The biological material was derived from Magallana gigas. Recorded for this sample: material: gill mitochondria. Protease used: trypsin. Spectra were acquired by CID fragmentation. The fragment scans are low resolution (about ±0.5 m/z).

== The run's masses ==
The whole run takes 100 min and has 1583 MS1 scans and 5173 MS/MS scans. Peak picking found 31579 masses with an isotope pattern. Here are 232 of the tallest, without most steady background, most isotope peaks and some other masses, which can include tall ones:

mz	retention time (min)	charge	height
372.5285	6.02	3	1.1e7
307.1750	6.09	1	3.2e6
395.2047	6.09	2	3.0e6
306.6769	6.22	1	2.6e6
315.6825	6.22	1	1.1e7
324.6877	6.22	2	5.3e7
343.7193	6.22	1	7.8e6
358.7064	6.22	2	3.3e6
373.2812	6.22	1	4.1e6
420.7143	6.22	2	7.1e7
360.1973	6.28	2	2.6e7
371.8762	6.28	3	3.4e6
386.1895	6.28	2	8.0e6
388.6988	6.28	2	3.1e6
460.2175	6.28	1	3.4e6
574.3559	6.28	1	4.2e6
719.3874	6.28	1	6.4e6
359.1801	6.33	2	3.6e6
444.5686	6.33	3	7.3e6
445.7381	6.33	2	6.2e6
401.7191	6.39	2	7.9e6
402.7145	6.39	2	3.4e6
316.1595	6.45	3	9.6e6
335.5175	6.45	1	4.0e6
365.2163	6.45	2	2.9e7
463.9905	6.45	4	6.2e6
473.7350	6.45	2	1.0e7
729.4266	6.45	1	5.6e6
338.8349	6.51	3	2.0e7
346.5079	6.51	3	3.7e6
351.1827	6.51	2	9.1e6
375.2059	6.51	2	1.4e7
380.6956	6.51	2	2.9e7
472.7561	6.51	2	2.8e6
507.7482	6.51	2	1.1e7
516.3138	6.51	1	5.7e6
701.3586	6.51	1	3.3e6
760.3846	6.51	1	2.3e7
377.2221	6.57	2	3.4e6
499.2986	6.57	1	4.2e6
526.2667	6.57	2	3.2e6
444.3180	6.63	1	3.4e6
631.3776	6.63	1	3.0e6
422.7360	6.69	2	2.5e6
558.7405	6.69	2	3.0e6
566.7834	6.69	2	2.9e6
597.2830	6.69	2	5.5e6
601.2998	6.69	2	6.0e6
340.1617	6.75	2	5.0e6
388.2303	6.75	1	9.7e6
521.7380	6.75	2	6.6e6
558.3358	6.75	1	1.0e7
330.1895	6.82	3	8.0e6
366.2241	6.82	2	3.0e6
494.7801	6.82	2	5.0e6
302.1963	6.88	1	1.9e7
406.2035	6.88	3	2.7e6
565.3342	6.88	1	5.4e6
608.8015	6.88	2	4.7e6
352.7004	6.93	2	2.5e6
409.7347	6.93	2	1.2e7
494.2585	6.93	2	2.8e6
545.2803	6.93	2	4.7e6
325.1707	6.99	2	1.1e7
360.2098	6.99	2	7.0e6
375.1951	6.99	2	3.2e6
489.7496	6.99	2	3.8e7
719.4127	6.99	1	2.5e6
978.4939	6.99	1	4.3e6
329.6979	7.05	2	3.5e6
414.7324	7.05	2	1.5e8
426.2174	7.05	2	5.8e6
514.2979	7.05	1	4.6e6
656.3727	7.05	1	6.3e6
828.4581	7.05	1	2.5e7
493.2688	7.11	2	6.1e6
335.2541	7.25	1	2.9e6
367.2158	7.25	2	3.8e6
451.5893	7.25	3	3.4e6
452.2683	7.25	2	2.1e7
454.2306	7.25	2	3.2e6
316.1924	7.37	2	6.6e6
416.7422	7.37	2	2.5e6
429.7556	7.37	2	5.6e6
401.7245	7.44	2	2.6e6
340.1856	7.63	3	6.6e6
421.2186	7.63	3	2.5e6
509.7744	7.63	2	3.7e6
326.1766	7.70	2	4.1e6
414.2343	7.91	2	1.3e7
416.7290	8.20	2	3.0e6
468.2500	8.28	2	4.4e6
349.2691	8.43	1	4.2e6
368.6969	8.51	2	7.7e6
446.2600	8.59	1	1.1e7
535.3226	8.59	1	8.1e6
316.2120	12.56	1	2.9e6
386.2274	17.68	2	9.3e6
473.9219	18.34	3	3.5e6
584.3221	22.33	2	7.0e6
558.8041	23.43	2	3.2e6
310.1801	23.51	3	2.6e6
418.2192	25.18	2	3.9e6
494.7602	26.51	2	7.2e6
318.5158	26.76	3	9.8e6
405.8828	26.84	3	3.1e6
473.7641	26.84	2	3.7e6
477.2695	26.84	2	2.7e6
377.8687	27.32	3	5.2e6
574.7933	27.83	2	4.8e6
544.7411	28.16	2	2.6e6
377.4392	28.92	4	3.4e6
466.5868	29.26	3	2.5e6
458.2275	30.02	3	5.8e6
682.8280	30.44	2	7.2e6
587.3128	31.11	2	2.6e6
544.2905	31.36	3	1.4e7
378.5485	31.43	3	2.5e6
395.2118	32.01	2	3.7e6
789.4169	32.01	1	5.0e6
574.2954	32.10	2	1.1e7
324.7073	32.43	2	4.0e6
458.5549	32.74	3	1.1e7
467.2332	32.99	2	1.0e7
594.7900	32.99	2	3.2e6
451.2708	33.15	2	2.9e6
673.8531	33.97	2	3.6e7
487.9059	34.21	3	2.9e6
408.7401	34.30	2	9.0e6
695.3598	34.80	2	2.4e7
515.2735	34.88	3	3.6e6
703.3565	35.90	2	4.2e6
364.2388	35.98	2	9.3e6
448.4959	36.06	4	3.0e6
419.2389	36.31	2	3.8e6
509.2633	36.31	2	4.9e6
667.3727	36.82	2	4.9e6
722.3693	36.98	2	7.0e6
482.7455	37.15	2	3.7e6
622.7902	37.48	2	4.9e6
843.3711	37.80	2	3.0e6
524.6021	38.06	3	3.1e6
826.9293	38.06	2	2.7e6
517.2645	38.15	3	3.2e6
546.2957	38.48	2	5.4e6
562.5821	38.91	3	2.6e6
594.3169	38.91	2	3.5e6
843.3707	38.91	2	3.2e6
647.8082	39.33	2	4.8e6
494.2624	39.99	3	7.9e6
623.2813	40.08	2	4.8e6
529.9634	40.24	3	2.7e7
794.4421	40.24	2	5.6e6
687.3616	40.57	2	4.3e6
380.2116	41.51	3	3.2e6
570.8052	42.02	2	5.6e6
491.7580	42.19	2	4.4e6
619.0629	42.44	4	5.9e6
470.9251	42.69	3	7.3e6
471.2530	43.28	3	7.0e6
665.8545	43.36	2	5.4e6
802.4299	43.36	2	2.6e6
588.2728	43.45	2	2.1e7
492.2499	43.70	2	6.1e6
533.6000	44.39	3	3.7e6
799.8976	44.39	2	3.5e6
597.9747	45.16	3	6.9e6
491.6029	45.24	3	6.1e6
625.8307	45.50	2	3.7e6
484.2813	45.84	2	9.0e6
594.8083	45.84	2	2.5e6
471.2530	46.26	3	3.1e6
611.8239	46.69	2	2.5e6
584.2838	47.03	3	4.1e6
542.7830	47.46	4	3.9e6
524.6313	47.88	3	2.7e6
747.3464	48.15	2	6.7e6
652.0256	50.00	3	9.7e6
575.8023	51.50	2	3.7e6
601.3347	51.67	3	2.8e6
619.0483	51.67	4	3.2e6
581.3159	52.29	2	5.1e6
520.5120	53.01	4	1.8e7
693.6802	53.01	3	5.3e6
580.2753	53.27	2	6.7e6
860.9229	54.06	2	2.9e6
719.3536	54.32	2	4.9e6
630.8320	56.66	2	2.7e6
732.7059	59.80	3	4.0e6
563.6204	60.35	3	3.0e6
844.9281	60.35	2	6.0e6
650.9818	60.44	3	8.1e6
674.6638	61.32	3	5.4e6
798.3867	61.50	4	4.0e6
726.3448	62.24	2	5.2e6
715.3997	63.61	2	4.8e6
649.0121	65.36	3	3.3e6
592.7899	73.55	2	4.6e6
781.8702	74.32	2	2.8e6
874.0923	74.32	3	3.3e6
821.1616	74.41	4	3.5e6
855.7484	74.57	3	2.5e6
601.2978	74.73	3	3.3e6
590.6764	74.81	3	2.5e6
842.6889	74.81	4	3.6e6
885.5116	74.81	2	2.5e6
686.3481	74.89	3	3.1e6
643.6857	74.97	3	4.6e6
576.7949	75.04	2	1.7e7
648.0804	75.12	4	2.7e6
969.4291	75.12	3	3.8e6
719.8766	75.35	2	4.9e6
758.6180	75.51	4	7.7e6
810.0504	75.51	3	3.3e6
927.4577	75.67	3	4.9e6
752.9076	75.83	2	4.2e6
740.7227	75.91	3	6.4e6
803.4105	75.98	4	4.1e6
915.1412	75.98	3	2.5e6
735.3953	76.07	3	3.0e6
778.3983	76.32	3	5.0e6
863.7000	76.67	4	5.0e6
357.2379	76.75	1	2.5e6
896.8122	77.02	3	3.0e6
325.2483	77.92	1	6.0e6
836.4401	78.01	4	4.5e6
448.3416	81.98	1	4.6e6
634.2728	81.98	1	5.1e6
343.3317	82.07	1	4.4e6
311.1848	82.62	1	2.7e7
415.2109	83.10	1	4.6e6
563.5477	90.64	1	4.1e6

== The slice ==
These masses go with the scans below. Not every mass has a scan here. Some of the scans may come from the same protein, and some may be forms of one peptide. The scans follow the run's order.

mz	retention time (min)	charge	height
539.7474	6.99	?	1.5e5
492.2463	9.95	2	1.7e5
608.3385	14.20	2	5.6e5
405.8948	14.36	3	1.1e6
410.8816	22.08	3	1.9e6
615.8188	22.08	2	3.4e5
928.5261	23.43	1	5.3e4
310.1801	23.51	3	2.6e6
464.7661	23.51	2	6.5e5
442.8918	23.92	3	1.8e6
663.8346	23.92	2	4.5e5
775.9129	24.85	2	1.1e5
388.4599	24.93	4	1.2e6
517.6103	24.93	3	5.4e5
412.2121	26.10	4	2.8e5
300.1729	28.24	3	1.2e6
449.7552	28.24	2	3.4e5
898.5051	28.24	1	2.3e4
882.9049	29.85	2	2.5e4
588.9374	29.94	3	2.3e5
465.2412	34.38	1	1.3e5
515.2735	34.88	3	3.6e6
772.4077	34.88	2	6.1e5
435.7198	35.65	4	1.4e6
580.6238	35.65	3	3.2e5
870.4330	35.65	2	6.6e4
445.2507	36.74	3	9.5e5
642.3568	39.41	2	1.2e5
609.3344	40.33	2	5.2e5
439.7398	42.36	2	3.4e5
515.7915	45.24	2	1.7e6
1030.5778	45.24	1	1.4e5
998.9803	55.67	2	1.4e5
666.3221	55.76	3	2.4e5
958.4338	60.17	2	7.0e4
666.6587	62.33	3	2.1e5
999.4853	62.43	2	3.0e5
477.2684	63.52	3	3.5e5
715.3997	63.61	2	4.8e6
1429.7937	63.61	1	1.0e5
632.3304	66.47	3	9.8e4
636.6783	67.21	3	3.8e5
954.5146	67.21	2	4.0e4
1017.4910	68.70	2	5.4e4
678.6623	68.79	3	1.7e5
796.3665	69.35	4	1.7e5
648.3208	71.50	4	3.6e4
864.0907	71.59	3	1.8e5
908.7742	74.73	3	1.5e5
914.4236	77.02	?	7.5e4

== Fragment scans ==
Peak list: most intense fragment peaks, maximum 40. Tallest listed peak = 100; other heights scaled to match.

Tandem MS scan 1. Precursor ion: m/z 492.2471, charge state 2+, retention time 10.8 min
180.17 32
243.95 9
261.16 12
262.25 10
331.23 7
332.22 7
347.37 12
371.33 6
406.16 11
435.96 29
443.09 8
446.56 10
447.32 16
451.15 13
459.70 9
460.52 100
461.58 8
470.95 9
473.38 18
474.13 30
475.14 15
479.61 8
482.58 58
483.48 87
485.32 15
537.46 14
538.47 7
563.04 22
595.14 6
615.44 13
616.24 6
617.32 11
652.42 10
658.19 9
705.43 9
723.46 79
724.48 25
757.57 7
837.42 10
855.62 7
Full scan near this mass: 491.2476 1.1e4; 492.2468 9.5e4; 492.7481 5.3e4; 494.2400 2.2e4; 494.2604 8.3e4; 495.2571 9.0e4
Ion assignments: 262.25: y2 +DK; 537.46: y4 +FK; 652.42: y5 +D; 723.46: y6 +A; 435.96: y7²⁺ +M[Oxidation]; 261.16: b2 +LM[Oxidation]; 332.22: b3 +A; 447.32: b4 +D; 837.42: b7 +FKD; 705.43: b6-NH3 or y6-H2O; 483.48: parent-H2O²⁺; 724.48: y6+i
Putative peptide: LM[Oxidation]ADFKDK, almost certain, 99%
Protein: Sushi, von Willebrand factor type A, EGF and pentraxin domain-containing protein 1 (A0A8W8JQB4, Magallana gigas)

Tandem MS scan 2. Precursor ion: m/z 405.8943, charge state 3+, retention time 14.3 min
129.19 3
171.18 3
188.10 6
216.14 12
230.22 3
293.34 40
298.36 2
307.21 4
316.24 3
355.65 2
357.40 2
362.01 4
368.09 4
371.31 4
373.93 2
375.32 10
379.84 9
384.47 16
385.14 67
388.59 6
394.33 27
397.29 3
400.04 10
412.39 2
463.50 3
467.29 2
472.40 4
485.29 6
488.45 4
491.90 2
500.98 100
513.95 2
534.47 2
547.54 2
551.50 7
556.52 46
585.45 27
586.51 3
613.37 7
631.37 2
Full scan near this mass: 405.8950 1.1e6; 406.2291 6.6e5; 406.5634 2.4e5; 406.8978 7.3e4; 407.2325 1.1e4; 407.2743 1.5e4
Ion assignments: 375.32: y3 +SLR; 488.45: y4 +I; 585.45: y5 +P; 293.34: y5²⁺; 472.40: y8²⁺ +ETK; 500.98: y9²⁺ +G; 551.50: y10²⁺ +T; 216.14: b2 +NT; 631.37: b6; 316.24: b6²⁺; 385.14: b4-NH3; 485.29: b5-H2O; 613.37: b6-H2O; 400.04: parent-H2O³⁺; 586.51: y5+i
Putative peptide: NTGETKPISLR, almost certain, 99%
Protein: Sushi, von Willebrand factor type A, EGF and pentraxin domain-containing protein 1 (A0A8W8JQB4, Magallana gigas)

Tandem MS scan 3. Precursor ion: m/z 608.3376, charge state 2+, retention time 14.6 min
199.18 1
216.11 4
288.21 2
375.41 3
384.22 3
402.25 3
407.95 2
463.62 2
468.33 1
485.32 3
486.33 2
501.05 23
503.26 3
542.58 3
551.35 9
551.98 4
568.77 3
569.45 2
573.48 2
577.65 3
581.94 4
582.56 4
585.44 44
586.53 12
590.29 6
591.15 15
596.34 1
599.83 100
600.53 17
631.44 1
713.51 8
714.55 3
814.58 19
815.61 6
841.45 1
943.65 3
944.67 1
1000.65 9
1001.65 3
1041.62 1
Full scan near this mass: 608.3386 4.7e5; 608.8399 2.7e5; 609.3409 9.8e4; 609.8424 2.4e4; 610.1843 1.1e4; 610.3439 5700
Same neutral mass as scan 2, in a different charge state and at about the same time. The peaks in common include that scan's b2, b6, y3, y5, y9²⁺ and y10²⁺.
Ion assignments: 288.21: y2 +LR; 375.41: y3 +S; 585.44: y5 +PI; 713.51: y6 +K; 814.58: y7 +T; 407.95: y7²⁺; 943.65: y8 +E; 1000.65: y9 +G; 501.05: y9²⁺; 551.35: y10²⁺ +T; 216.11: b2 +NT; 402.25: b4 +GE; 503.26: b5 +T; 631.44: b6 +K; 841.45: b8 +PI; 1041.62: b10 +SL; 199.18: b2-NH3; 384.22: b4-H2O; 485.32: b5-H2O; 599.83: parent-H2O²⁺; 586.53: y5+i; 714.55: y6+i; 815.61: y7+i; 944.67: y8+i; 1001.65: y9+i
Putative peptide: NTGETKPISLR, almost certain, 99%
Protein: Sushi, von Willebrand factor type A, EGF and pentraxin domain-containing protein 1 (A0A8W8JQB4, Magallana gigas)

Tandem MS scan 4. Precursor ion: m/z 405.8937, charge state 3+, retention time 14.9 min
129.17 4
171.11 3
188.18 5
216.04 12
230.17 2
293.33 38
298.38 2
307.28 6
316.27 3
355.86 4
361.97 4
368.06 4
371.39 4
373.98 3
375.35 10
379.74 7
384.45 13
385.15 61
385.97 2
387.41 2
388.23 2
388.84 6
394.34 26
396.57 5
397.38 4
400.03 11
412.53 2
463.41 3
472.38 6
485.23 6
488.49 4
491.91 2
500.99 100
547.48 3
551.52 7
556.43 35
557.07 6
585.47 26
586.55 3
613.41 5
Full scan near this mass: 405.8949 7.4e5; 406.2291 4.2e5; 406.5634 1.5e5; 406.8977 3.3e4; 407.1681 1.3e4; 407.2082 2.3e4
The same neutral mass as scan 3, at another charge and at about the same time. Recurring here: that scan's b2, y3, y5, y9²⁺ and y10²⁺.
Ion assignments: 375.35: y3 +SLR; 488.49: y4 +I; 585.47: y5 +P; 293.33: y5²⁺; 472.38: y8²⁺ +ETK; 500.99: y9²⁺ +G; 551.52: y10²⁺ +T; 216.04: b2 +NT; 316.27: b6²⁺; 385.15: b4-NH3; 400.03: parent-H2O³⁺; 385.97: b4-NH3+i; 586.55: y5+i
Putative peptide: NTGETKPISLR, almost certain, 99%
Protein: Sushi, von Willebrand factor type A, EGF and pentraxin domain-containing protein 1 (A0A8W8JQB4, Magallana gigas)

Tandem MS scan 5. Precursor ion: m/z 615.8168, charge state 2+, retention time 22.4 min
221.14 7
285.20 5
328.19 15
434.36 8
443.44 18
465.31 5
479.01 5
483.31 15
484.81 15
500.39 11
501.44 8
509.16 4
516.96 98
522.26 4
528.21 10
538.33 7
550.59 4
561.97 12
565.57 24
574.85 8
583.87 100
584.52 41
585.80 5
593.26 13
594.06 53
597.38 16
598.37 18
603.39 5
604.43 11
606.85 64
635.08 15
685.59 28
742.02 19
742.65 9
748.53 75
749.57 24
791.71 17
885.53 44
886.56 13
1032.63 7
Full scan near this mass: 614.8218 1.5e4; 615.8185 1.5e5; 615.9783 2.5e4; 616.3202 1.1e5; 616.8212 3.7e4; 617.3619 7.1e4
Ion assignments: 538.33: y4; 748.53: y6 +PI; 885.53: y7 +H; 443.44: y7²⁺; 1032.63: y8 +M[Oxidation]; 516.96: y8²⁺; 565.57: y9²⁺ +P; 483.31: b4; 434.36: y7-H2O²⁺; 328.19: b3-H2O; 465.31: b4-H2O; 606.85: parent-H2O²⁺; 749.57: y6+i; 886.56: y7+i
Putative peptide: TPM[Oxidation]HPIYISR, almost certain, 99%
Protein: Sushi, von Willebrand factor type A, EGF and pentraxin domain-containing protein 1 (A0A8W8JQB4, Magallana gigas)

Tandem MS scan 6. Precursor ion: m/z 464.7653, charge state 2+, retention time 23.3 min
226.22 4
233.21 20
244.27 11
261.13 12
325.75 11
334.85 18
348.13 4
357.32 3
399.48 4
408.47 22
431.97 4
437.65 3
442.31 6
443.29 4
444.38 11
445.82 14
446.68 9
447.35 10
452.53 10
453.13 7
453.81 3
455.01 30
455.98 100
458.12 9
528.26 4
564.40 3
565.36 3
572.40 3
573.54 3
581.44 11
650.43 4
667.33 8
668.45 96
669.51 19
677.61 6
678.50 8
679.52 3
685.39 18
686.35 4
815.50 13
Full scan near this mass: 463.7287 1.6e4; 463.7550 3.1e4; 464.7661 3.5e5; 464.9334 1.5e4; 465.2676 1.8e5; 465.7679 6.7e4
Ion assignments: 244.27: y2 +PK; 357.32: y3 +L; 444.38: y4 +S; 581.44: y5 +H; 668.45: y6 +S; 334.85: y6²⁺; 815.50: y7 +F; 408.47: y7²⁺; 261.13: b2 +IF; 348.13: b3 +S; 572.40: b5 +HS; 685.39: b6 +L; 226.22: y2-H2O; 564.40: y5-NH3; 650.43: y6-H2O; 325.75: y6-H2O²⁺; 667.33: b6-H2O; 233.21: a2; 455.98: parent-H2O²⁺; 669.51: y6+i; 686.35: b6+i
Putative peptide: IFSHSLPK, almost certain, 99%
Protein: Sushi, von Willebrand factor type A, EGF and pentraxin domain-containing protein 1 (A0A8W8JQB4, Magallana gigas)

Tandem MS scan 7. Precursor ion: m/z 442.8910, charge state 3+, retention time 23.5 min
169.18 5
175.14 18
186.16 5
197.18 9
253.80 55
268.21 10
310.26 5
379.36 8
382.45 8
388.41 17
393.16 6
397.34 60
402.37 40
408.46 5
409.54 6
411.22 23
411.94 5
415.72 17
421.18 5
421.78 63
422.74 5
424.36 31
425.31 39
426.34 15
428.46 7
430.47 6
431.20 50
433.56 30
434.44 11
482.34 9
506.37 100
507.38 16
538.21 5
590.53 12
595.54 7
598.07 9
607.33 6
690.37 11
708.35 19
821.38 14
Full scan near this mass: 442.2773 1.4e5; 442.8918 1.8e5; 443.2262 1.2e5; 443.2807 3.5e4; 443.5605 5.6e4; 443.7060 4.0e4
Ion assignments: 506.37: y4; 253.80: y4²⁺; 482.34: y8²⁺; 590.53: y10²⁺ +SE; 607.33: b5; 708.35: b6 +T; 821.38: b7 +I; 411.22: b7²⁺; 690.37: b6-H2O; 402.37: b7-H2O²⁺; 507.38: y4+i
Putative peptide: M[Oxidation]SEDKTIPVYK, almost certain, 99%
Protein: Sushi, von Willebrand factor type A, EGF and pentraxin domain-containing protein 1 (A0A8W8JQB4, Magallana gigas)

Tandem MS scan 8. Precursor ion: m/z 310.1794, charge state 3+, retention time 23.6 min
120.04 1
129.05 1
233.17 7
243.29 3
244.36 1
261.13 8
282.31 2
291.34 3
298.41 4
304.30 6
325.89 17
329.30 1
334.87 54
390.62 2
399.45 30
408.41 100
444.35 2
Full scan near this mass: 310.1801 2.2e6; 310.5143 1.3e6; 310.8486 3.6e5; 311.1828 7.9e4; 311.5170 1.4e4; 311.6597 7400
The same neutral mass as scan 6, at another charge and at about the same time. The peaks in common include scan 6's b2, y4, y6²⁺ and y7²⁺.
Ion assignments: 444.35: y4; 291.34: y5²⁺ +H; 334.87: y6²⁺ +S; 408.41: y7²⁺ +F; 261.13: b2 +IF; 325.89: y6-H2O²⁺; 399.45: y7-H2O²⁺; 233.17: a2; 304.30: parent-H2O³⁺
Putative peptide: IFSHSLPK, almost certain, 99%
Protein: Sushi, von Willebrand factor type A, EGF and pentraxin domain-containing protein 1 (A0A8W8JQB4, Magallana gigas)

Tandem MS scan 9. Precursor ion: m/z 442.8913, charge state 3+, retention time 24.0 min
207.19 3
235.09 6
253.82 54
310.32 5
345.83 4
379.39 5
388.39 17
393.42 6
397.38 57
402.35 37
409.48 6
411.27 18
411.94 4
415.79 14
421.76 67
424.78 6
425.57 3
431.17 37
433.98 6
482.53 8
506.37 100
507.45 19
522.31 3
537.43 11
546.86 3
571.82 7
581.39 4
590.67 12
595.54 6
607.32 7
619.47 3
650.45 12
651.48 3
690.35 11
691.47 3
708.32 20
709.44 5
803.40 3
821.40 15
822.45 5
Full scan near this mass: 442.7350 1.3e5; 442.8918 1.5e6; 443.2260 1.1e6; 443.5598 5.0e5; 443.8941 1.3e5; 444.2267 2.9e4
Same precursor as scan 7. Shared peaks include scan 7's b5, b6, b7, b7²⁺, y4, y4²⁺ and y8²⁺.
Ion assignments: 506.37: y4; 253.82: y4²⁺; 619.47: y5 +I; 424.78: y7²⁺ +KT; 482.53: y8²⁺ +D; 546.86: y9²⁺ +E; 235.09: b2 +M[Oxidation]S; 607.32: b5 +EDK; 708.32: b6 +T; 821.40: b7 +I; 411.27: b7²⁺; 415.79: y7-H2O²⁺; 690.35: b6-H2O; 803.40: b7-H2O; 402.35: b7-H2O²⁺; 207.19: a2; 590.67: y10²⁺ or b10²⁺; 507.45: y4+i; 691.47: b6-H2O+i; 709.44: b6+i; 822.45: b7+i
Putative peptide: M[Oxidation]SEDKTIPVYK, almost certain, 99%
Protein: Sushi, von Willebrand factor type A, EGF and pentraxin domain-containing protein 1 (A0A8W8JQB4, Magallana gigas)

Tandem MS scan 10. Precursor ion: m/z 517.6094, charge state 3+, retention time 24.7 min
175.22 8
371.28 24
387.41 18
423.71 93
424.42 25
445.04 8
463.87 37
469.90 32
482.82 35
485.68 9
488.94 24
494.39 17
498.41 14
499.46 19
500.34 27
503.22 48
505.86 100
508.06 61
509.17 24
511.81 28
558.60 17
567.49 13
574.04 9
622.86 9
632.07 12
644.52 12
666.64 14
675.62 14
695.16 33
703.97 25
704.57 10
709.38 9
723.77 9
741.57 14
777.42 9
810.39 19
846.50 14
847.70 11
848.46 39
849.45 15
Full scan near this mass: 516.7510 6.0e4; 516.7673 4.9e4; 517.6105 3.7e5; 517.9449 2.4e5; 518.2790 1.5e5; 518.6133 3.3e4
Ion assignments: 175.22: y1 +R; 387.41: y3 +VL; 644.52: y5 +KE; 741.57: y6 +P; 371.28: y6²⁺; 503.22: y8²⁺ +YT; 567.49: y9²⁺ +K; 632.07: y10²⁺ +E; 675.62: y11²⁺ +S; 703.97: y12²⁺ +G; 469.90: y12³⁺; 488.94: y13³⁺ +G; 709.38: b7; 810.39: b8 +T; 498.41: y4-H2O; 499.46: y4-NH3; 558.60: y9-H2O²⁺; 574.04: b11-H2O²⁺; 511.81: parent-H2O³⁺
Putative peptide: SGGSEKYTPKEVLR, almost certain, 99%
Protein: Sushi, von Willebrand factor type A, EGF and pentraxin domain-containing protein 1 (A0A8W8JQB4, Magallana gigas)

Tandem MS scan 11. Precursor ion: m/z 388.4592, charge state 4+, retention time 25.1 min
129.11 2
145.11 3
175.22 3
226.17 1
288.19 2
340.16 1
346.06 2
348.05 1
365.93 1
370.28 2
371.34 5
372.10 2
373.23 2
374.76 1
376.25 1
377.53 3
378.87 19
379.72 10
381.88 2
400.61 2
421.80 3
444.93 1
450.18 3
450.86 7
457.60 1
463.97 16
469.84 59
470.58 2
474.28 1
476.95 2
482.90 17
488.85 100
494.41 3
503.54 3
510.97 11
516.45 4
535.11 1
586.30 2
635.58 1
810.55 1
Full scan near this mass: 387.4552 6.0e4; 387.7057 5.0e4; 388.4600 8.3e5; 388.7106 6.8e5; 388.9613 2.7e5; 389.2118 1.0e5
Same neutral mass as scan 10, in a different charge state and at about the same time. Recurring here: that scan's y1, y6²⁺, y8²⁺, y12³⁺ and y13³⁺.
Ion assignments: 175.22: y1 +R; 516.45: y4 +EVL; 371.34: y6²⁺ +PK; 503.54: y8²⁺ +YT; 378.87: y9³⁺ +K; 450.86: y11³⁺ +SE; 469.84: y12³⁺ +G; 488.85: y13³⁺ +G; 145.11: b2 +SG; 494.41: y8-H2O²⁺; 482.90: y13-H2O³⁺
Putative peptide: SGGSEKYTPKEVLR, almost certain, 99%
Protein: Sushi, von Willebrand factor type A, EGF and pentraxin domain-containing protein 1 (A0A8W8JQB4, Magallana gigas)

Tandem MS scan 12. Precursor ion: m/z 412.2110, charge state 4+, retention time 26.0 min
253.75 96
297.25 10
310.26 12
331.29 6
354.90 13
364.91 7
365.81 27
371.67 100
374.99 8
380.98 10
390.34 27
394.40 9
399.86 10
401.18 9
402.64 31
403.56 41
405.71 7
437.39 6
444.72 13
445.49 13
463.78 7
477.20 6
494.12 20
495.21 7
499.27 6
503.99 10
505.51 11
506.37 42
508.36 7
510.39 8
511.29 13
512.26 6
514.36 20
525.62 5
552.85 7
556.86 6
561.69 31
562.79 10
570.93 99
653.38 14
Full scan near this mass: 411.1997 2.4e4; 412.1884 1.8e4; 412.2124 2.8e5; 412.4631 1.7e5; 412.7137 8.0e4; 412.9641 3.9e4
Compared with scan 9, this peptide measures about 319.16 Da heavier. Recurring here: that scan's y4 and y4²⁺. Moved by the same mass, divided by the ion's charge: scan 9's b7²⁺ to 570.93 (b9²⁺ here).
Ion assignments: 310.26: y2 +YK; 506.37: y4 +PV; 253.75: y4²⁺; 399.86: b6²⁺; 463.78: b7²⁺ +K; 514.36: b8²⁺ +T; 570.93: b9²⁺ +I
Putative peptide: YRM[Oxidation]SEDKTIPVYK, more likely than not, 75%
Protein: Sushi, von Willebrand factor type A, EGF and pentraxin domain-containing protein 1 (A0A8W8JQB4, Magallana gigas), if the peptide is right

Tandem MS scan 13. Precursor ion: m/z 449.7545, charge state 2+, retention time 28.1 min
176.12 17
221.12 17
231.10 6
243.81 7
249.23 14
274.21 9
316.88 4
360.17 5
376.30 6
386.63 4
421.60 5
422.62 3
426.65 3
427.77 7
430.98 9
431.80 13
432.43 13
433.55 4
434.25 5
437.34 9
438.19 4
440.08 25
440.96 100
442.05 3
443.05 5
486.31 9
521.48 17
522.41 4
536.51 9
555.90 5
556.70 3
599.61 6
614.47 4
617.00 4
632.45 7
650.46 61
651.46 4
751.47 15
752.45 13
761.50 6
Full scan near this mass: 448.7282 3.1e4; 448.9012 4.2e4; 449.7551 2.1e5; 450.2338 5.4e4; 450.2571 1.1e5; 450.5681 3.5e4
Ion assignments: 521.48: y4; 650.46: y5 +E; 751.47: y6 +T; 376.30: y6²⁺; 249.23: b2 +FT; 632.45: y5-H2O; 231.10: b2-H2O; 360.17: b3-H2O; 221.12: a2; 440.96: parent-H2O²⁺; 522.41: y4+i; 651.46: y5+i
Putative peptide: FTEFKVK, highly likely, 95%
Protein: Sushi, von Willebrand factor type A, EGF and pentraxin domain-containing protein 1 (A0A8W8JQB4, Magallana gigas)

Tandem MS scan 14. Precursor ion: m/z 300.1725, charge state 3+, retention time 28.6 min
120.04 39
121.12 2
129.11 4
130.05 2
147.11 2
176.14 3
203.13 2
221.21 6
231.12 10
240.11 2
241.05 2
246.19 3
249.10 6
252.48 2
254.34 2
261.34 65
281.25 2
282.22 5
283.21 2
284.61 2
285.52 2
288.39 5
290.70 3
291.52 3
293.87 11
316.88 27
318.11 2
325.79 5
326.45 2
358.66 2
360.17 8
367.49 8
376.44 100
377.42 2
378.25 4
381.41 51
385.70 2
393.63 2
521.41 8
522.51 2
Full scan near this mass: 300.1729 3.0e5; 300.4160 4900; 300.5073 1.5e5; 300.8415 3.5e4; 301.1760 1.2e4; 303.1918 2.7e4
The same neutral mass as scan 13, at another charge and at about the same time. Shared peaks include that scan's b2, y4 and y6²⁺.
Ion assignments: 147.11: y1 +K; 246.19: y2 +V; 521.41: y4 +FK; 261.34: y4²⁺; 325.79: y5²⁺ +E; 376.44: y6²⁺ +T; 249.10: b2 +FT; 378.25: b3 +E; 316.88: y5-H2O²⁺; 231.12: b2-H2O; 360.17: b3-H2O; 221.21: a2; 120.04: imm. F; 522.51: y4+i
Putative peptide: FTEFKVK, highly likely, 95%
Protein: Sushi, von Willebrand factor type A, EGF and pentraxin domain-containing protein 1 (A0A8W8JQB4, Magallana gigas)

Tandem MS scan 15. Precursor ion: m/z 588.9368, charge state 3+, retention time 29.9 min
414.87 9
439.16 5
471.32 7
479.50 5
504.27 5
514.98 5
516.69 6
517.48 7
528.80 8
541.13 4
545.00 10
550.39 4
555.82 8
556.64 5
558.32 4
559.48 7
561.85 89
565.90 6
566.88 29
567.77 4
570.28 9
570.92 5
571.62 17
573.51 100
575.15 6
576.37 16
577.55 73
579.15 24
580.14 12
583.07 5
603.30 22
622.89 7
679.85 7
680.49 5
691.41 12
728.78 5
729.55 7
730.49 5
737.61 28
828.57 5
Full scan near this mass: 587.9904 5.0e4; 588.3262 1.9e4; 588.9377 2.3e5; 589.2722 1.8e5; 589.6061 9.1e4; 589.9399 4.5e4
Ion assignments: 576.37: y5; 691.41: y6 +D; 414.87: y7²⁺ +H; 471.32: y8²⁺ +L; 545.00: y9²⁺ +M[Oxidation]; 573.51: y10²⁺ +G; 622.89: y11²⁺ +V; 679.85: y12²⁺ +N; 558.32: y5-H2O; 603.30: b5-NH3; 737.61: y13²⁺ or b13-H2O²⁺
Putative peptide: QYDNVGM[Oxidation]LHDTNSVR, almost certain, 99%
Protein: Metabotropic glutamate receptor 3 (CGI_10001665, K1RWX7, Magallana gigas)

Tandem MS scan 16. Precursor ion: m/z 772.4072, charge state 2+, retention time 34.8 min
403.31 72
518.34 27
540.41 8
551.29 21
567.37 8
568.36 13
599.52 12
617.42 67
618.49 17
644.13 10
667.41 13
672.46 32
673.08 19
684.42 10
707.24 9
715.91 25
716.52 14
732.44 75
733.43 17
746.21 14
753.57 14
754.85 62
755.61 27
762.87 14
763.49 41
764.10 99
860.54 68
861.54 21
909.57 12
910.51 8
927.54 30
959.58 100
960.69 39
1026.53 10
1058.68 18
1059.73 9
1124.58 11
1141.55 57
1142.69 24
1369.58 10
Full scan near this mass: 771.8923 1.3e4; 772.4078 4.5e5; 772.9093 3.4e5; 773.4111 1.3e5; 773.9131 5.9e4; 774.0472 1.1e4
Ion assignments: 403.31: y3 +VER; 518.34: y4 +D; 617.42: y5 +V; 732.44: y6 +D; 860.54: y7 +K; 959.58: y8 +V; 1058.68: y9 +V; 644.13: y11²⁺ +NN; 672.46: y12²⁺ +G; 715.91: y13²⁺ +S; 684.42: b7; 927.54: b9 +KD; 1026.53: b10 +V; 1141.55: b11 +D; 567.37: b6-H2O; 568.36: b6-NH3; 667.41: b7-NH3; 909.57: b9-H2O; 1124.58: b11-NH3; 763.49: parent-H2O²⁺; 618.49: y5+i; 733.43: y6+i; 861.54: y7+i; 960.69: y8+i; 1059.73: y9+i; 1142.69: b11+i
Putative peptide: LSGNNVVKDVDVER, almost certain, 99%
Protein: Sushi, von Willebrand factor type A, EGF and pentraxin domain-containing protein 1 (A0A8W8JQB4, Magallana gigas)

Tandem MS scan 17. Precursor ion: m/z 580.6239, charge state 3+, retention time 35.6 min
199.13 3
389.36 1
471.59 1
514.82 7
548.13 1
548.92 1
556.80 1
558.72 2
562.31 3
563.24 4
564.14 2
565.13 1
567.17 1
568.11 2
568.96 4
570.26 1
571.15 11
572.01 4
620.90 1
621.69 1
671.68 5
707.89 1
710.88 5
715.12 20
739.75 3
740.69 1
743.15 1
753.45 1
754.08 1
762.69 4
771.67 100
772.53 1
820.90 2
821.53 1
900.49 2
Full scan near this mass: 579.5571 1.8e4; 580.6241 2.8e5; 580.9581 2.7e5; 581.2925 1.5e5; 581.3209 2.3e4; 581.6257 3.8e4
Ion assignments: 563.24: y8²⁺; 671.68: y10²⁺ +TD; 715.12: y11²⁺ +S; 771.67: y12²⁺ +L; 514.82: y12³⁺; 199.13: b2 +VV
Putative peptide: VVLSTDEHEYTKYR, almost certain, 99%
Protein: Sushi, von Willebrand factor type A, EGF and pentraxin domain-containing protein 1 (A0A8W8JQB4, Magallana gigas)

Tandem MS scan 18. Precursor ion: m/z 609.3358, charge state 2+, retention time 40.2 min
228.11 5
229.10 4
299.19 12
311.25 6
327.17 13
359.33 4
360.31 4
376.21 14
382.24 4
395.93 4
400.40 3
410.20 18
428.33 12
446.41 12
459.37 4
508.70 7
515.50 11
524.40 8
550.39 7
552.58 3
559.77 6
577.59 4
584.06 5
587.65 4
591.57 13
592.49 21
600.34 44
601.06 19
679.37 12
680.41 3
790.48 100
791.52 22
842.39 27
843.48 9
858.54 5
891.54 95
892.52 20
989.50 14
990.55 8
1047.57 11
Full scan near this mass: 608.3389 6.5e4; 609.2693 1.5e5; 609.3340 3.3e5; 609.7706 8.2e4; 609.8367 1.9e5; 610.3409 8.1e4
Ion assignments: 360.31: y3 +ANR; 459.37: y4 +V; 790.48: y7 +PSF; 395.93: y7²⁺; 891.54: y8 +T; 446.41: y8²⁺; 1047.57: y10 +GV; 524.40: y10²⁺; 559.77: y11²⁺ +A; 228.11: b3 +VAG; 327.17: b4 +V; 428.33: b5 +T; 858.54: b9; 515.50: y10-H2O²⁺; 410.20: b5-H2O; 299.19: a4; 400.40: a5; 600.34: parent-H2O²⁺; 791.52: y7+i; 892.52: y8+i
Putative peptide: VAGVTPSFVANR, almost certain, 99%
Protein: Stimulator of interferon genes protein (A0A8W8KXC5, Magallana gigas)

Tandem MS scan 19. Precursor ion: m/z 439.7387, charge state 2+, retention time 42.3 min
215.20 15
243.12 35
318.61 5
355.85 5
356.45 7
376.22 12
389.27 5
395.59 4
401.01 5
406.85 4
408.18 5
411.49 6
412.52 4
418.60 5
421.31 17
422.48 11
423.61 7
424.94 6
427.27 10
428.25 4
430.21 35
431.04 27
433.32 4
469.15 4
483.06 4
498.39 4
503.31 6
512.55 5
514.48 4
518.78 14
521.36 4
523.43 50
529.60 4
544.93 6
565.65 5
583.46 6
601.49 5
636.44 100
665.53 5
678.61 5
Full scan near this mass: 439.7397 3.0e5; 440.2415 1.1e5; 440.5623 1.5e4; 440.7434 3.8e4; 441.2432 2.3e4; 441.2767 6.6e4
Ion assignments: 376.22: y3 +SNR; 523.43: y4 +F; 636.44: y5 +I; 243.12: b2 +LE; 356.45: b3 +I; 503.31: b4 +F; 215.20: a2
Putative peptide: LEIFSNR, highly likely, 85%
Protein: Metabotropic glutamate receptor 3 (CGI_10001665, K1RWX7, Magallana gigas)

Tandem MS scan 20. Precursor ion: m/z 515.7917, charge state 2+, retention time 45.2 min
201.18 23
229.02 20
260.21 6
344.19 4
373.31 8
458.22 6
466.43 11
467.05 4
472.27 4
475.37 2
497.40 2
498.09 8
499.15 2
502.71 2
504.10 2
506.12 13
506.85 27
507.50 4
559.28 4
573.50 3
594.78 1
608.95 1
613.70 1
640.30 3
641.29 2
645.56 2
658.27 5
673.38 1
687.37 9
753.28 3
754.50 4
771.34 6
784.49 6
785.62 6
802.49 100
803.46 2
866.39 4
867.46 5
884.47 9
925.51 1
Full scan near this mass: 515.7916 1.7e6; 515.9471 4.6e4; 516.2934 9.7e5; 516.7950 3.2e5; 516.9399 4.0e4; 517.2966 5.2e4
Ion assignments: 260.21: y2 +LK; 373.31: y3 +I; 472.27: y4 +V; 573.50: y5 +T; 687.37: y6 +N; 802.49: y7 +D; 229.02: b2 +DI; 344.19: b3 +D; 458.22: b4 +N; 559.28: b5 +T; 658.27: b6 +V; 771.34: b7 +I; 884.47: b8 +L; 784.49: y7-H2O; 640.30: b6-H2O; 754.50: b7-NH3; 866.39: b8-H2O; 867.46: b8-NH3; 201.18: a2; 506.85: parent-H2O²⁺; 803.46: y7+i
Putative peptide: DIDNTVILK, almost certain, 99%
Protein: Sushi, von Willebrand factor type A, EGF and pentraxin domain-containing protein 1 (A0A8W8JQB4, Magallana gigas)

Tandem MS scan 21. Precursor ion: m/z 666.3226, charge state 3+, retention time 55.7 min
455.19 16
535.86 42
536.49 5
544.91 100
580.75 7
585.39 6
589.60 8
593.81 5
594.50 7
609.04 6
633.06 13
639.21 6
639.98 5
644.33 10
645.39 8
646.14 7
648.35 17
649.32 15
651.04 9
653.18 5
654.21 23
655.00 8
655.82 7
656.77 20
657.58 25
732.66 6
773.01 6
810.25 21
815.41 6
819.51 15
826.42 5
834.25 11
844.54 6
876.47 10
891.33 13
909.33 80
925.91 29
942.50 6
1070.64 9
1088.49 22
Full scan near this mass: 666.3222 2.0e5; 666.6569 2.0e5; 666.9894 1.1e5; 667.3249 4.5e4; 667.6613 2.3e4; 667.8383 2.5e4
Ion assignments: 819.51: y8; 1088.49: y11 +PTA; 544.91: y11²⁺; 594.50: y12²⁺ +V; 644.33: y13²⁺ +V; 810.25: b7; 909.33: b8 +V; 633.06: b12²⁺; 876.47: b17²⁺; 535.86: y11-H2O²⁺; 585.39: y12-H2O²⁺; 891.33: b8-H2O; 580.75: b11-H2O²⁺; 925.91: b18²⁺ or y18²⁺
Putative peptide: M[Oxidation]EATDFVVPTASDNSGLVK, highly likely, 90%
Protein: Sushi, von Willebrand factor type A, EGF and pentraxin domain-containing protein 1 (A0A8W8JQB4, Magallana gigas)

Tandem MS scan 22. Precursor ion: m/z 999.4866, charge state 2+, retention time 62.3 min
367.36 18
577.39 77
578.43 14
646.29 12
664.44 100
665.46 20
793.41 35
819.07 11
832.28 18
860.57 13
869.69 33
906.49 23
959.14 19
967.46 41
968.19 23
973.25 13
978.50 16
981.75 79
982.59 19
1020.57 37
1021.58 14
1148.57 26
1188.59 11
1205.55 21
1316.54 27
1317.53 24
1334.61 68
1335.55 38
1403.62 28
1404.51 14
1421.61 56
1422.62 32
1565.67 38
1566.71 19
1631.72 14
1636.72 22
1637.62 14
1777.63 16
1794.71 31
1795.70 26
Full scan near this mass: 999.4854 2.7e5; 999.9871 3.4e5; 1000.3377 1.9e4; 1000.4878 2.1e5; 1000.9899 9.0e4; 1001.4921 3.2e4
Ion assignments: 367.36: y3 +YGK; 793.41: y7; 906.49: y8 +L; 1020.57: y9 +N; 1148.57: y10 +Q; 1565.67: y14; 1636.72: y15 +A; 819.07: y15²⁺; 869.69: y16²⁺ +T; 978.50: b9; 1205.55: b11 +NL; 1631.72: b15; 1794.71: b16 +Y; 860.57: y16-H2O²⁺; 646.29: b7-H2O; 832.28: b8-H2O; 1188.59: b11-NH3; 1316.54: b12-H2O; 1777.63: b16-NH3; 577.39: y5 or b6; 664.44: y6 or b7; 1334.61: y11 or b12; 1403.62: b13-H2O or y12-H2O; 1421.61: y12 or b13; 1021.58: y9+i; 1566.71: y14+i; 1637.62: y15+i; 1795.70: b16+i
Putative peptide: M[Oxidation]LTAGSSWQNLESPLYGK, almost certain, 99%
Protein: Sushi, von Willebrand factor type A, EGF and pentraxin domain-containing protein 1 (A0A8W8JQB4, Magallana gigas)

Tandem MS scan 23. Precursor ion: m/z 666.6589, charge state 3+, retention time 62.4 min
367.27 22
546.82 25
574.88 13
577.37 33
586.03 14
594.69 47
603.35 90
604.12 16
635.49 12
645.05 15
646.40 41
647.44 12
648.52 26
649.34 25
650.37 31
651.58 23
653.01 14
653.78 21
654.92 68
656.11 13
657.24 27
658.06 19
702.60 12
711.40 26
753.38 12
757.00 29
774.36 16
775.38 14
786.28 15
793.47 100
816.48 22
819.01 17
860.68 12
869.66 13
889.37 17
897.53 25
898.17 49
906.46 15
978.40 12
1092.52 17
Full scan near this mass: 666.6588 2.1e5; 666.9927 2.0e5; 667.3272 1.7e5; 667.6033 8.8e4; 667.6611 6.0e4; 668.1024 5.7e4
The same neutral mass as scan 22, at another charge and at about the same time. The peaks in common include that scan's b9, y3, y7, y8, y15²⁺ and y16²⁺.
Ion assignments: 367.27: y3 +YGK; 577.37: y5 +PL; 793.47: y7 +ES; 906.46: y8 +L; 574.88: y10²⁺ +QN; 819.01: y15²⁺; 869.66: y16²⁺ +T; 978.40: b9; 1092.52: b10 +N; 546.82: b10²⁺; 603.35: b11²⁺ +L; 816.48: b15²⁺; 898.17: b16²⁺ +Y; 646.40: y6-H2O or b7-H2O; 702.60: b13-H2O²⁺ or y12-H2O²⁺; 711.40: y12²⁺ or b13²⁺
Putative peptide: M[Oxidation]LTAGSSWQNLESPLYGK, highly likely, 90%
Protein: Sushi, von Willebrand factor type A, EGF and pentraxin domain-containing protein 1 (A0A8W8JQB4, Magallana gigas)

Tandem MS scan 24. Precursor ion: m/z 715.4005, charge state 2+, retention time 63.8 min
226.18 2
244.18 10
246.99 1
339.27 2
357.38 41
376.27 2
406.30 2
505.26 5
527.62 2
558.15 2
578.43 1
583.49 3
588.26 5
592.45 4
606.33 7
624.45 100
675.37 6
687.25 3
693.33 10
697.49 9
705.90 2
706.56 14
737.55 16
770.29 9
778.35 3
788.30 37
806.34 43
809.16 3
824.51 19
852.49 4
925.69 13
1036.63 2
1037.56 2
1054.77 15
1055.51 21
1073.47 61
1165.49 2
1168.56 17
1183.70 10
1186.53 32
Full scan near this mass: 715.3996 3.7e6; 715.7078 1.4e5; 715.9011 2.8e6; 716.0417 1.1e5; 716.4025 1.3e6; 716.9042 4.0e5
Ion assignments: 244.18: y2 +PK; 357.38: y3 +L; 624.45: y6 +PGI; 737.55: y7 +L; 824.51: y8 +S; 925.69: y9 +T; 1054.77: y10 +E; 1183.70: y11 +E; 592.45: y11²⁺; 376.27: b3 +VFE; 505.26: b4 +E; 606.33: b5 +T; 693.33: b6 +S; 806.34: b7 +L; 1073.47: b10 +PGI; 1186.53: b11 +L; 226.18: y2-H2O; 339.27: y3-H2O; 1036.63: y10-H2O; 583.49: y11-H2O²⁺; 588.26: b5-H2O; 675.37: b6-H2O; 1055.51: b10-H2O; 1168.56: b11-H2O; 778.35: a7; 706.56: parent-H2O²⁺
Putative peptide: VFEETSLPGILPK, almost certain, 99%
Protein: Sushi, von Willebrand factor type A, EGF and pentraxin domain-containing protein 1 (A0A8W8JQB4, Magallana gigas)

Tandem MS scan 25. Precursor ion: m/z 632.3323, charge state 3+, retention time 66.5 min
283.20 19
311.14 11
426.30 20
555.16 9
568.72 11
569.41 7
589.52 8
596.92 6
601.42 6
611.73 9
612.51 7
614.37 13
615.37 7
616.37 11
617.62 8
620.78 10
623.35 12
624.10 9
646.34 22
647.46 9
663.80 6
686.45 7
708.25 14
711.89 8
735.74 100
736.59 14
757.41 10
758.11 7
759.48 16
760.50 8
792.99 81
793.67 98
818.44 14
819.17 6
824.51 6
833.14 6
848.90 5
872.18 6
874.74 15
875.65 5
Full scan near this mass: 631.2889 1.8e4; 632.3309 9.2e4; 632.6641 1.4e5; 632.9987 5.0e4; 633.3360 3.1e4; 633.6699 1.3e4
Ion assignments: 589.52: y5; 646.34: y6 +G; 759.48: y7 +L; 735.74: y14²⁺; 792.99: y15²⁺ +D; 874.74: y16²⁺ +Y; 311.14: b2 +FY; 426.30: b3 +D; 568.72: b10²⁺; 818.44: b15²⁺; 616.37: b11-H2O²⁺; 283.20: a2; 647.46: y6+i; 760.50: y7+i
Putative peptide: FYDPDSGKILLGDVDLK, almost certain, 99%
Protein: Uncharacterized protein (A0A8W8KDA5, Magallana gigas)

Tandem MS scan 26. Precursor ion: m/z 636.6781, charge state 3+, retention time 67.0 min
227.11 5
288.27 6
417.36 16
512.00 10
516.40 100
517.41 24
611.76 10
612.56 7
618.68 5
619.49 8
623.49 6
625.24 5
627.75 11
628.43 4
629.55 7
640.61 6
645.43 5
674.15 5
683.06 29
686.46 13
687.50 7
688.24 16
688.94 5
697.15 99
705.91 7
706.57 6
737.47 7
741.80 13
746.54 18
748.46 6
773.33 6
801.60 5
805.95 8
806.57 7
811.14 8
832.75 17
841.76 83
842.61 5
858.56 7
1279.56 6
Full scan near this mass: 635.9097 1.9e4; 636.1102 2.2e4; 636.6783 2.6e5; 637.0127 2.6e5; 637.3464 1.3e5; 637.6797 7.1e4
Ion assignments: 288.27: y2 +LR; 417.36: y3 +E; 516.40: y4 +V; 629.55: y5 +I; 686.46: y6 +G; 801.60: y7 +D; 858.56: y8 +G; 705.91: y12²⁺; 741.80: y13²⁺ +A; 805.95: y14²⁺ +E; 841.76: y15²⁺ +A; 227.11: b2 +LI; 645.43: b6; 611.76: b11²⁺; 1279.56: b12 +G; 640.61: b12²⁺; 697.15: b13²⁺ +I; 746.54: b14²⁺ +V; 811.14: b15²⁺ +E; 623.49: y11-H2O²⁺; 832.75: y15-H2O²⁺; 737.47: b14-H2O²⁺; 688.24: b13-H2O²⁺ or b13-NH3²⁺; 517.41: y4+i; 687.50: y6+i
Putative peptide: LIAEAFKNYGDGIVELR, almost certain, 99%
Protein: Prohibitin (A0A8W8L3N4, Magallana gigas)

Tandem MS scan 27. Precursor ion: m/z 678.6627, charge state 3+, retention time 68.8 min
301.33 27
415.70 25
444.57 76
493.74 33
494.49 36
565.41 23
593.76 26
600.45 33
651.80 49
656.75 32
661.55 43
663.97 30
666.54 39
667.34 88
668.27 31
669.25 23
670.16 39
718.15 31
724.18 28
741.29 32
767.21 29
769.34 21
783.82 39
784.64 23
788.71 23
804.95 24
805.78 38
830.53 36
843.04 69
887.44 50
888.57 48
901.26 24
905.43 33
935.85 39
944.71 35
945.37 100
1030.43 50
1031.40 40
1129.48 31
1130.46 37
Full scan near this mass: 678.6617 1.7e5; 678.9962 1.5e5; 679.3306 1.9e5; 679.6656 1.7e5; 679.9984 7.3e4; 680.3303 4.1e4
Ion assignments: 600.45: y6; 905.43: y9 +GM[Oxidation]T; 901.26: b8; 1030.43: b9 +E; 1129.48: b10 +V; 565.41: b10²⁺; 593.76: b11²⁺ +G; 667.34: b12²⁺ +M[Oxidation]; 718.15: b13²⁺ +T; 944.71: b18²⁺; 1031.40: b9+i
Putative peptide: APVFDELEEVGM[Oxidation]TPEGGLK, highly likely, 90%
Protein: Uncharacterized protein (CGI_10021671, K1Q9W9, Magallana gigas)

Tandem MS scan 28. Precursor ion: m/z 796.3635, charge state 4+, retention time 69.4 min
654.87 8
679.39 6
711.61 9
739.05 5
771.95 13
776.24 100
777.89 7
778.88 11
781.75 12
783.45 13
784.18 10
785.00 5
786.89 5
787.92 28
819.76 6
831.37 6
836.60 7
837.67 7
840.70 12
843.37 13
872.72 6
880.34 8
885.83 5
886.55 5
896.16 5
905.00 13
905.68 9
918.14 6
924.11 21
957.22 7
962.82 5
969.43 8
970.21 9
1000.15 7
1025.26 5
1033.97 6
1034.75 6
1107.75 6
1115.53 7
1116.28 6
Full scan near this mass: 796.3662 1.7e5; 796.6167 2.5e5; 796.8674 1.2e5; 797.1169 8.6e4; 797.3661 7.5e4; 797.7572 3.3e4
Ion assignments: 836.60: y7; 711.61: y12²⁺; 776.24: y13²⁺ +E; 840.70: y14²⁺ +E; 905.00: y15²⁺ +E; 1033.97: y17²⁺ +EE; 781.75: y19³⁺ +KM[Oxidation]; 843.37: y21³⁺ +AN; 924.11: y23³⁺ +NQ; 969.43: b9 or y16²⁺
Putative peptide: QGEVNQANKM[Oxidation]EEEEELEEDVFEAVSKR, almost certain, 99%
Protein: Calponin-homology (CH) domain-containing protein (A0A8W8JB86, Magallana gigas)

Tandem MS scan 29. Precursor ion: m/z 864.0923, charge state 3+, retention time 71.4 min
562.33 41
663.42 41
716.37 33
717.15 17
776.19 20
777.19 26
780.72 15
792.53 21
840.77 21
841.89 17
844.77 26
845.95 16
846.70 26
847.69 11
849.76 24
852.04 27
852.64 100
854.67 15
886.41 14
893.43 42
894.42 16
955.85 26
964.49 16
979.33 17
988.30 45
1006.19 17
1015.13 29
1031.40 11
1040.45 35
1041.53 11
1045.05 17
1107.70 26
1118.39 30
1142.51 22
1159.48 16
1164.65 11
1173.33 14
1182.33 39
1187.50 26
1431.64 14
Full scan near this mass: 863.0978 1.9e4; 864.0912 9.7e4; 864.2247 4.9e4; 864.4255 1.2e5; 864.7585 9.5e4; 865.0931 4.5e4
Ion assignments: 562.33: y5; 663.42: y6 +T; 792.53: y7 +E; 893.43: y8 +T; 1040.45: y9 +F; 1187.50: y10 +F; 1431.64: y12 +PF; 716.37: y12²⁺; 780.72: y13²⁺ +Q; 844.77: y14²⁺ +K; 988.30: y17²⁺ +DAT; 1118.39: y19²⁺ +FI; 1182.33: y20²⁺ +Q; 1031.40: b9; 1159.48: b10 +Q; 776.19: b13²⁺ +PFF; 849.76: b14²⁺ +F; 964.49: b16²⁺ +TE; 1015.13: b17²⁺ +T; 1107.70: b19²⁺ +GQ; 1173.33: y20-H2O²⁺; 1006.19: b17-H2O²⁺; 894.42: y8+i; 1041.53: y9+i
Putative peptide: QVQFIDATKQPFFFTETGQSDR, almost certain, 99%
Protein: Metabotropic glutamate receptor 3 (CGI_10001665, K1RWX7, Magallana gigas)

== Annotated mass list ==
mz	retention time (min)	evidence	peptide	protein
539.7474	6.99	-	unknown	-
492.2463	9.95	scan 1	LM[Oxidation]ADFKDK	Sushi, von Willebrand factor type A, EGF and pentraxin domain-containing protein 1 (A0A8W8JQB4)
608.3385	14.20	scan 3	NTGETKPISLR	Sushi, von Willebrand factor type A, EGF and pentraxin domain-containing protein 1 (A0A8W8JQB4)
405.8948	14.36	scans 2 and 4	NTGETKPISLR	Sushi, von Willebrand factor type A, EGF and pentraxin domain-containing protein 1 (A0A8W8JQB4)
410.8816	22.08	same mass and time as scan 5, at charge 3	TPM[Oxidation]HPIYISR	Sushi, von Willebrand factor type A, EGF and pentraxin domain-containing protein 1 (A0A8W8JQB4)
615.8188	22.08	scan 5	TPM[Oxidation]HPIYISR	Sushi, von Willebrand factor type A, EGF and pentraxin domain-containing protein 1 (A0A8W8JQB4)
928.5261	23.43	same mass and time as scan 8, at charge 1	IFSHSLPK	Sushi, von Willebrand factor type A, EGF and pentraxin domain-containing protein 1 (A0A8W8JQB4)
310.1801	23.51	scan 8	IFSHSLPK	Sushi, von Willebrand factor type A, EGF and pentraxin domain-containing protein 1 (A0A8W8JQB4)
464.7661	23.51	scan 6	IFSHSLPK	Sushi, von Willebrand factor type A, EGF and pentraxin domain-containing protein 1 (A0A8W8JQB4)
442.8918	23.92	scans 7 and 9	M[Oxidation]SEDKTIPVYK	Sushi, von Willebrand factor type A, EGF and pentraxin domain-containing protein 1 (A0A8W8JQB4)
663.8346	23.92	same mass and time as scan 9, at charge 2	M[Oxidation]SEDKTIPVYK	Sushi, von Willebrand factor type A, EGF and pentraxin domain-containing protein 1 (A0A8W8JQB4)
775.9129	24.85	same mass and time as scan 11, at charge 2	SGGSEKYTPKEVLR	Sushi, von Willebrand factor type A, EGF and pentraxin domain-containing protein 1 (A0A8W8JQB4)
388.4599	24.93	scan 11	SGGSEKYTPKEVLR	Sushi, von Willebrand factor type A, EGF and pentraxin domain-containing protein 1 (A0A8W8JQB4)
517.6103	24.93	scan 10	SGGSEKYTPKEVLR	Sushi, von Willebrand factor type A, EGF and pentraxin domain-containing protein 1 (A0A8W8JQB4)
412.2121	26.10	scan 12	YRM[Oxidation]SEDKTIPVYK (uncertain)	Sushi, von Willebrand factor type A, EGF and pentraxin domain-containing protein 1 (A0A8W8JQB4), if the peptide is right
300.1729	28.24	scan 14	FTEFKVK	Sushi, von Willebrand factor type A, EGF and pentraxin domain-containing protein 1 (A0A8W8JQB4)
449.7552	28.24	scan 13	FTEFKVK	Sushi, von Willebrand factor type A, EGF and pentraxin domain-containing protein 1 (A0A8W8JQB4)
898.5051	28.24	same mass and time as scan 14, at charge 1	FTEFKVK	Sushi, von Willebrand factor type A, EGF and pentraxin domain-containing protein 1 (A0A8W8JQB4)
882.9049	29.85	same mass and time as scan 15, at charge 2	QYDNVGM[Oxidation]LHDTNSVR	Metabotropic glutamate receptor 3 (K1RWX7)
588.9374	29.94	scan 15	QYDNVGM[Oxidation]LHDTNSVR	Metabotropic glutamate receptor 3 (K1RWX7)
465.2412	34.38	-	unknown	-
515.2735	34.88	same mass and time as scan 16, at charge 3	LSGNNVVKDVDVER	Sushi, von Willebrand factor type A, EGF and pentraxin domain-containing protein 1 (A0A8W8JQB4)
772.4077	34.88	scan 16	LSGNNVVKDVDVER	Sushi, von Willebrand factor type A, EGF and pentraxin domain-containing protein 1 (A0A8W8JQB4)
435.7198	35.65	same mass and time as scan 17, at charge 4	VVLSTDEHEYTKYR	Sushi, von Willebrand factor type A, EGF and pentraxin domain-containing protein 1 (A0A8W8JQB4)
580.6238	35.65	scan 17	VVLSTDEHEYTKYR	Sushi, von Willebrand factor type A, EGF and pentraxin domain-containing protein 1 (A0A8W8JQB4)
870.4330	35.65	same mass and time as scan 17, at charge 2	VVLSTDEHEYTKYR	Sushi, von Willebrand factor type A, EGF and pentraxin domain-containing protein 1 (A0A8W8JQB4)
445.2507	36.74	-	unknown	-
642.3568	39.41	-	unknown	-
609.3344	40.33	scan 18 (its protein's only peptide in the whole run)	VAGVTPSFVANR	Stimulator of interferon genes protein (A0A8W8KXC5) (rests on one peptide)
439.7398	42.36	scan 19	LEIFSNR	Metabotropic glutamate receptor 3 (K1RWX7)
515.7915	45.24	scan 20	DIDNTVILK	Sushi, von Willebrand factor type A, EGF and pentraxin domain-containing protein 1 (A0A8W8JQB4)
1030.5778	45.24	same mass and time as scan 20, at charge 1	DIDNTVILK	Sushi, von Willebrand factor type A, EGF and pentraxin domain-containing protein 1 (A0A8W8JQB4)
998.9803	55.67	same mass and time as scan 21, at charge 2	M[Oxidation]EATDFVVPTASDNSGLVK	Sushi, von Willebrand factor type A, EGF and pentraxin domain-containing protein 1 (A0A8W8JQB4)
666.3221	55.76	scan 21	M[Oxidation]EATDFVVPTASDNSGLVK	Sushi, von Willebrand factor type A, EGF and pentraxin domain-containing protein 1 (A0A8W8JQB4)
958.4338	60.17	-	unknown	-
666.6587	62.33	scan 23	M[Oxidation]LTAGSSWQNLESPLYGK	Sushi, von Willebrand factor type A, EGF and pentraxin domain-containing protein 1 (A0A8W8JQB4)
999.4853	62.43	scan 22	M[Oxidation]LTAGSSWQNLESPLYGK	Sushi, von Willebrand factor type A, EGF and pentraxin domain-containing protein 1 (A0A8W8JQB4)
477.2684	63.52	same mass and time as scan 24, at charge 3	VFEETSLPGILPK	Sushi, von Willebrand factor type A, EGF and pentraxin domain-containing protein 1 (A0A8W8JQB4)
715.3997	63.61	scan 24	VFEETSLPGILPK	Sushi, von Willebrand factor type A, EGF and pentraxin domain-containing protein 1 (A0A8W8JQB4)
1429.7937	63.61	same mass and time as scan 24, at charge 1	VFEETSLPGILPK	Sushi, von Willebrand factor type A, EGF and pentraxin domain-containing protein 1 (A0A8W8JQB4)
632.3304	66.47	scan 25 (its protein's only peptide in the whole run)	FYDPDSGKILLGDVDLK	Uncharacterized protein (A0A8W8KDA5) (rests on one peptide)
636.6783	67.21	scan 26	LIAEAFKNYGDGIVELR	Prohibitin (A0A8W8L3N4)
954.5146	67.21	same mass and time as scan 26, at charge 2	LIAEAFKNYGDGIVELR	Prohibitin (A0A8W8L3N4)
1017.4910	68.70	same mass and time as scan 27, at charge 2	APVFDELEEVGM[Oxidation]TPEGGLK	Uncharacterized protein (K1Q9W9)
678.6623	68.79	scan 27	APVFDELEEVGM[Oxidation]TPEGGLK	Uncharacterized protein (K1Q9W9)
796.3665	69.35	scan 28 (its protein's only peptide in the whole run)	QGEVNQANKM[Oxidation]EEEEELEEDVFEAVSKR	Calponin-homology (CH) domain-containing protein (A0A8W8JB86) (rests on one peptide)
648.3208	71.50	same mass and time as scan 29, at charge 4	QVQFIDATKQPFFFTETGQSDR	Metabotropic glutamate receptor 3 (K1RWX7)
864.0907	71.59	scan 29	QVQFIDATKQPFFFTETGQSDR	Metabotropic glutamate receptor 3 (K1RWX7)
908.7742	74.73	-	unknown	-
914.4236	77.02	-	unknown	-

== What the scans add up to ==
- Scans 1, 2, 3, 4, 5, 6, 7, 8, 9, 10, 11, 13, 14, 16, 17, 20, 21, 22, 23 and 24: 13 peptides of Sushi, von Willebrand factor type A, EGF and pentraxin domain-containing protein 1 (A0A8W8JQB4, Magallana gigas). These scans cover residues 117-127, 336-353, 407-416, 422-435, 478-495, 1186-1204, 1736-1749, 2333-2341, 2402-2414, 2515-2522, 2671-2678 and 2725-2738 of its 3097 residues. Scan 12 may belong here too.
- Scans 15, 19 and 29: 3 peptides of Metabotropic glutamate receptor 3 (CGI_10001665, K1RWX7, Magallana gigas). These scans cover residues 512-518, 1915-1936 and 2816-2830 of its 2847 residues.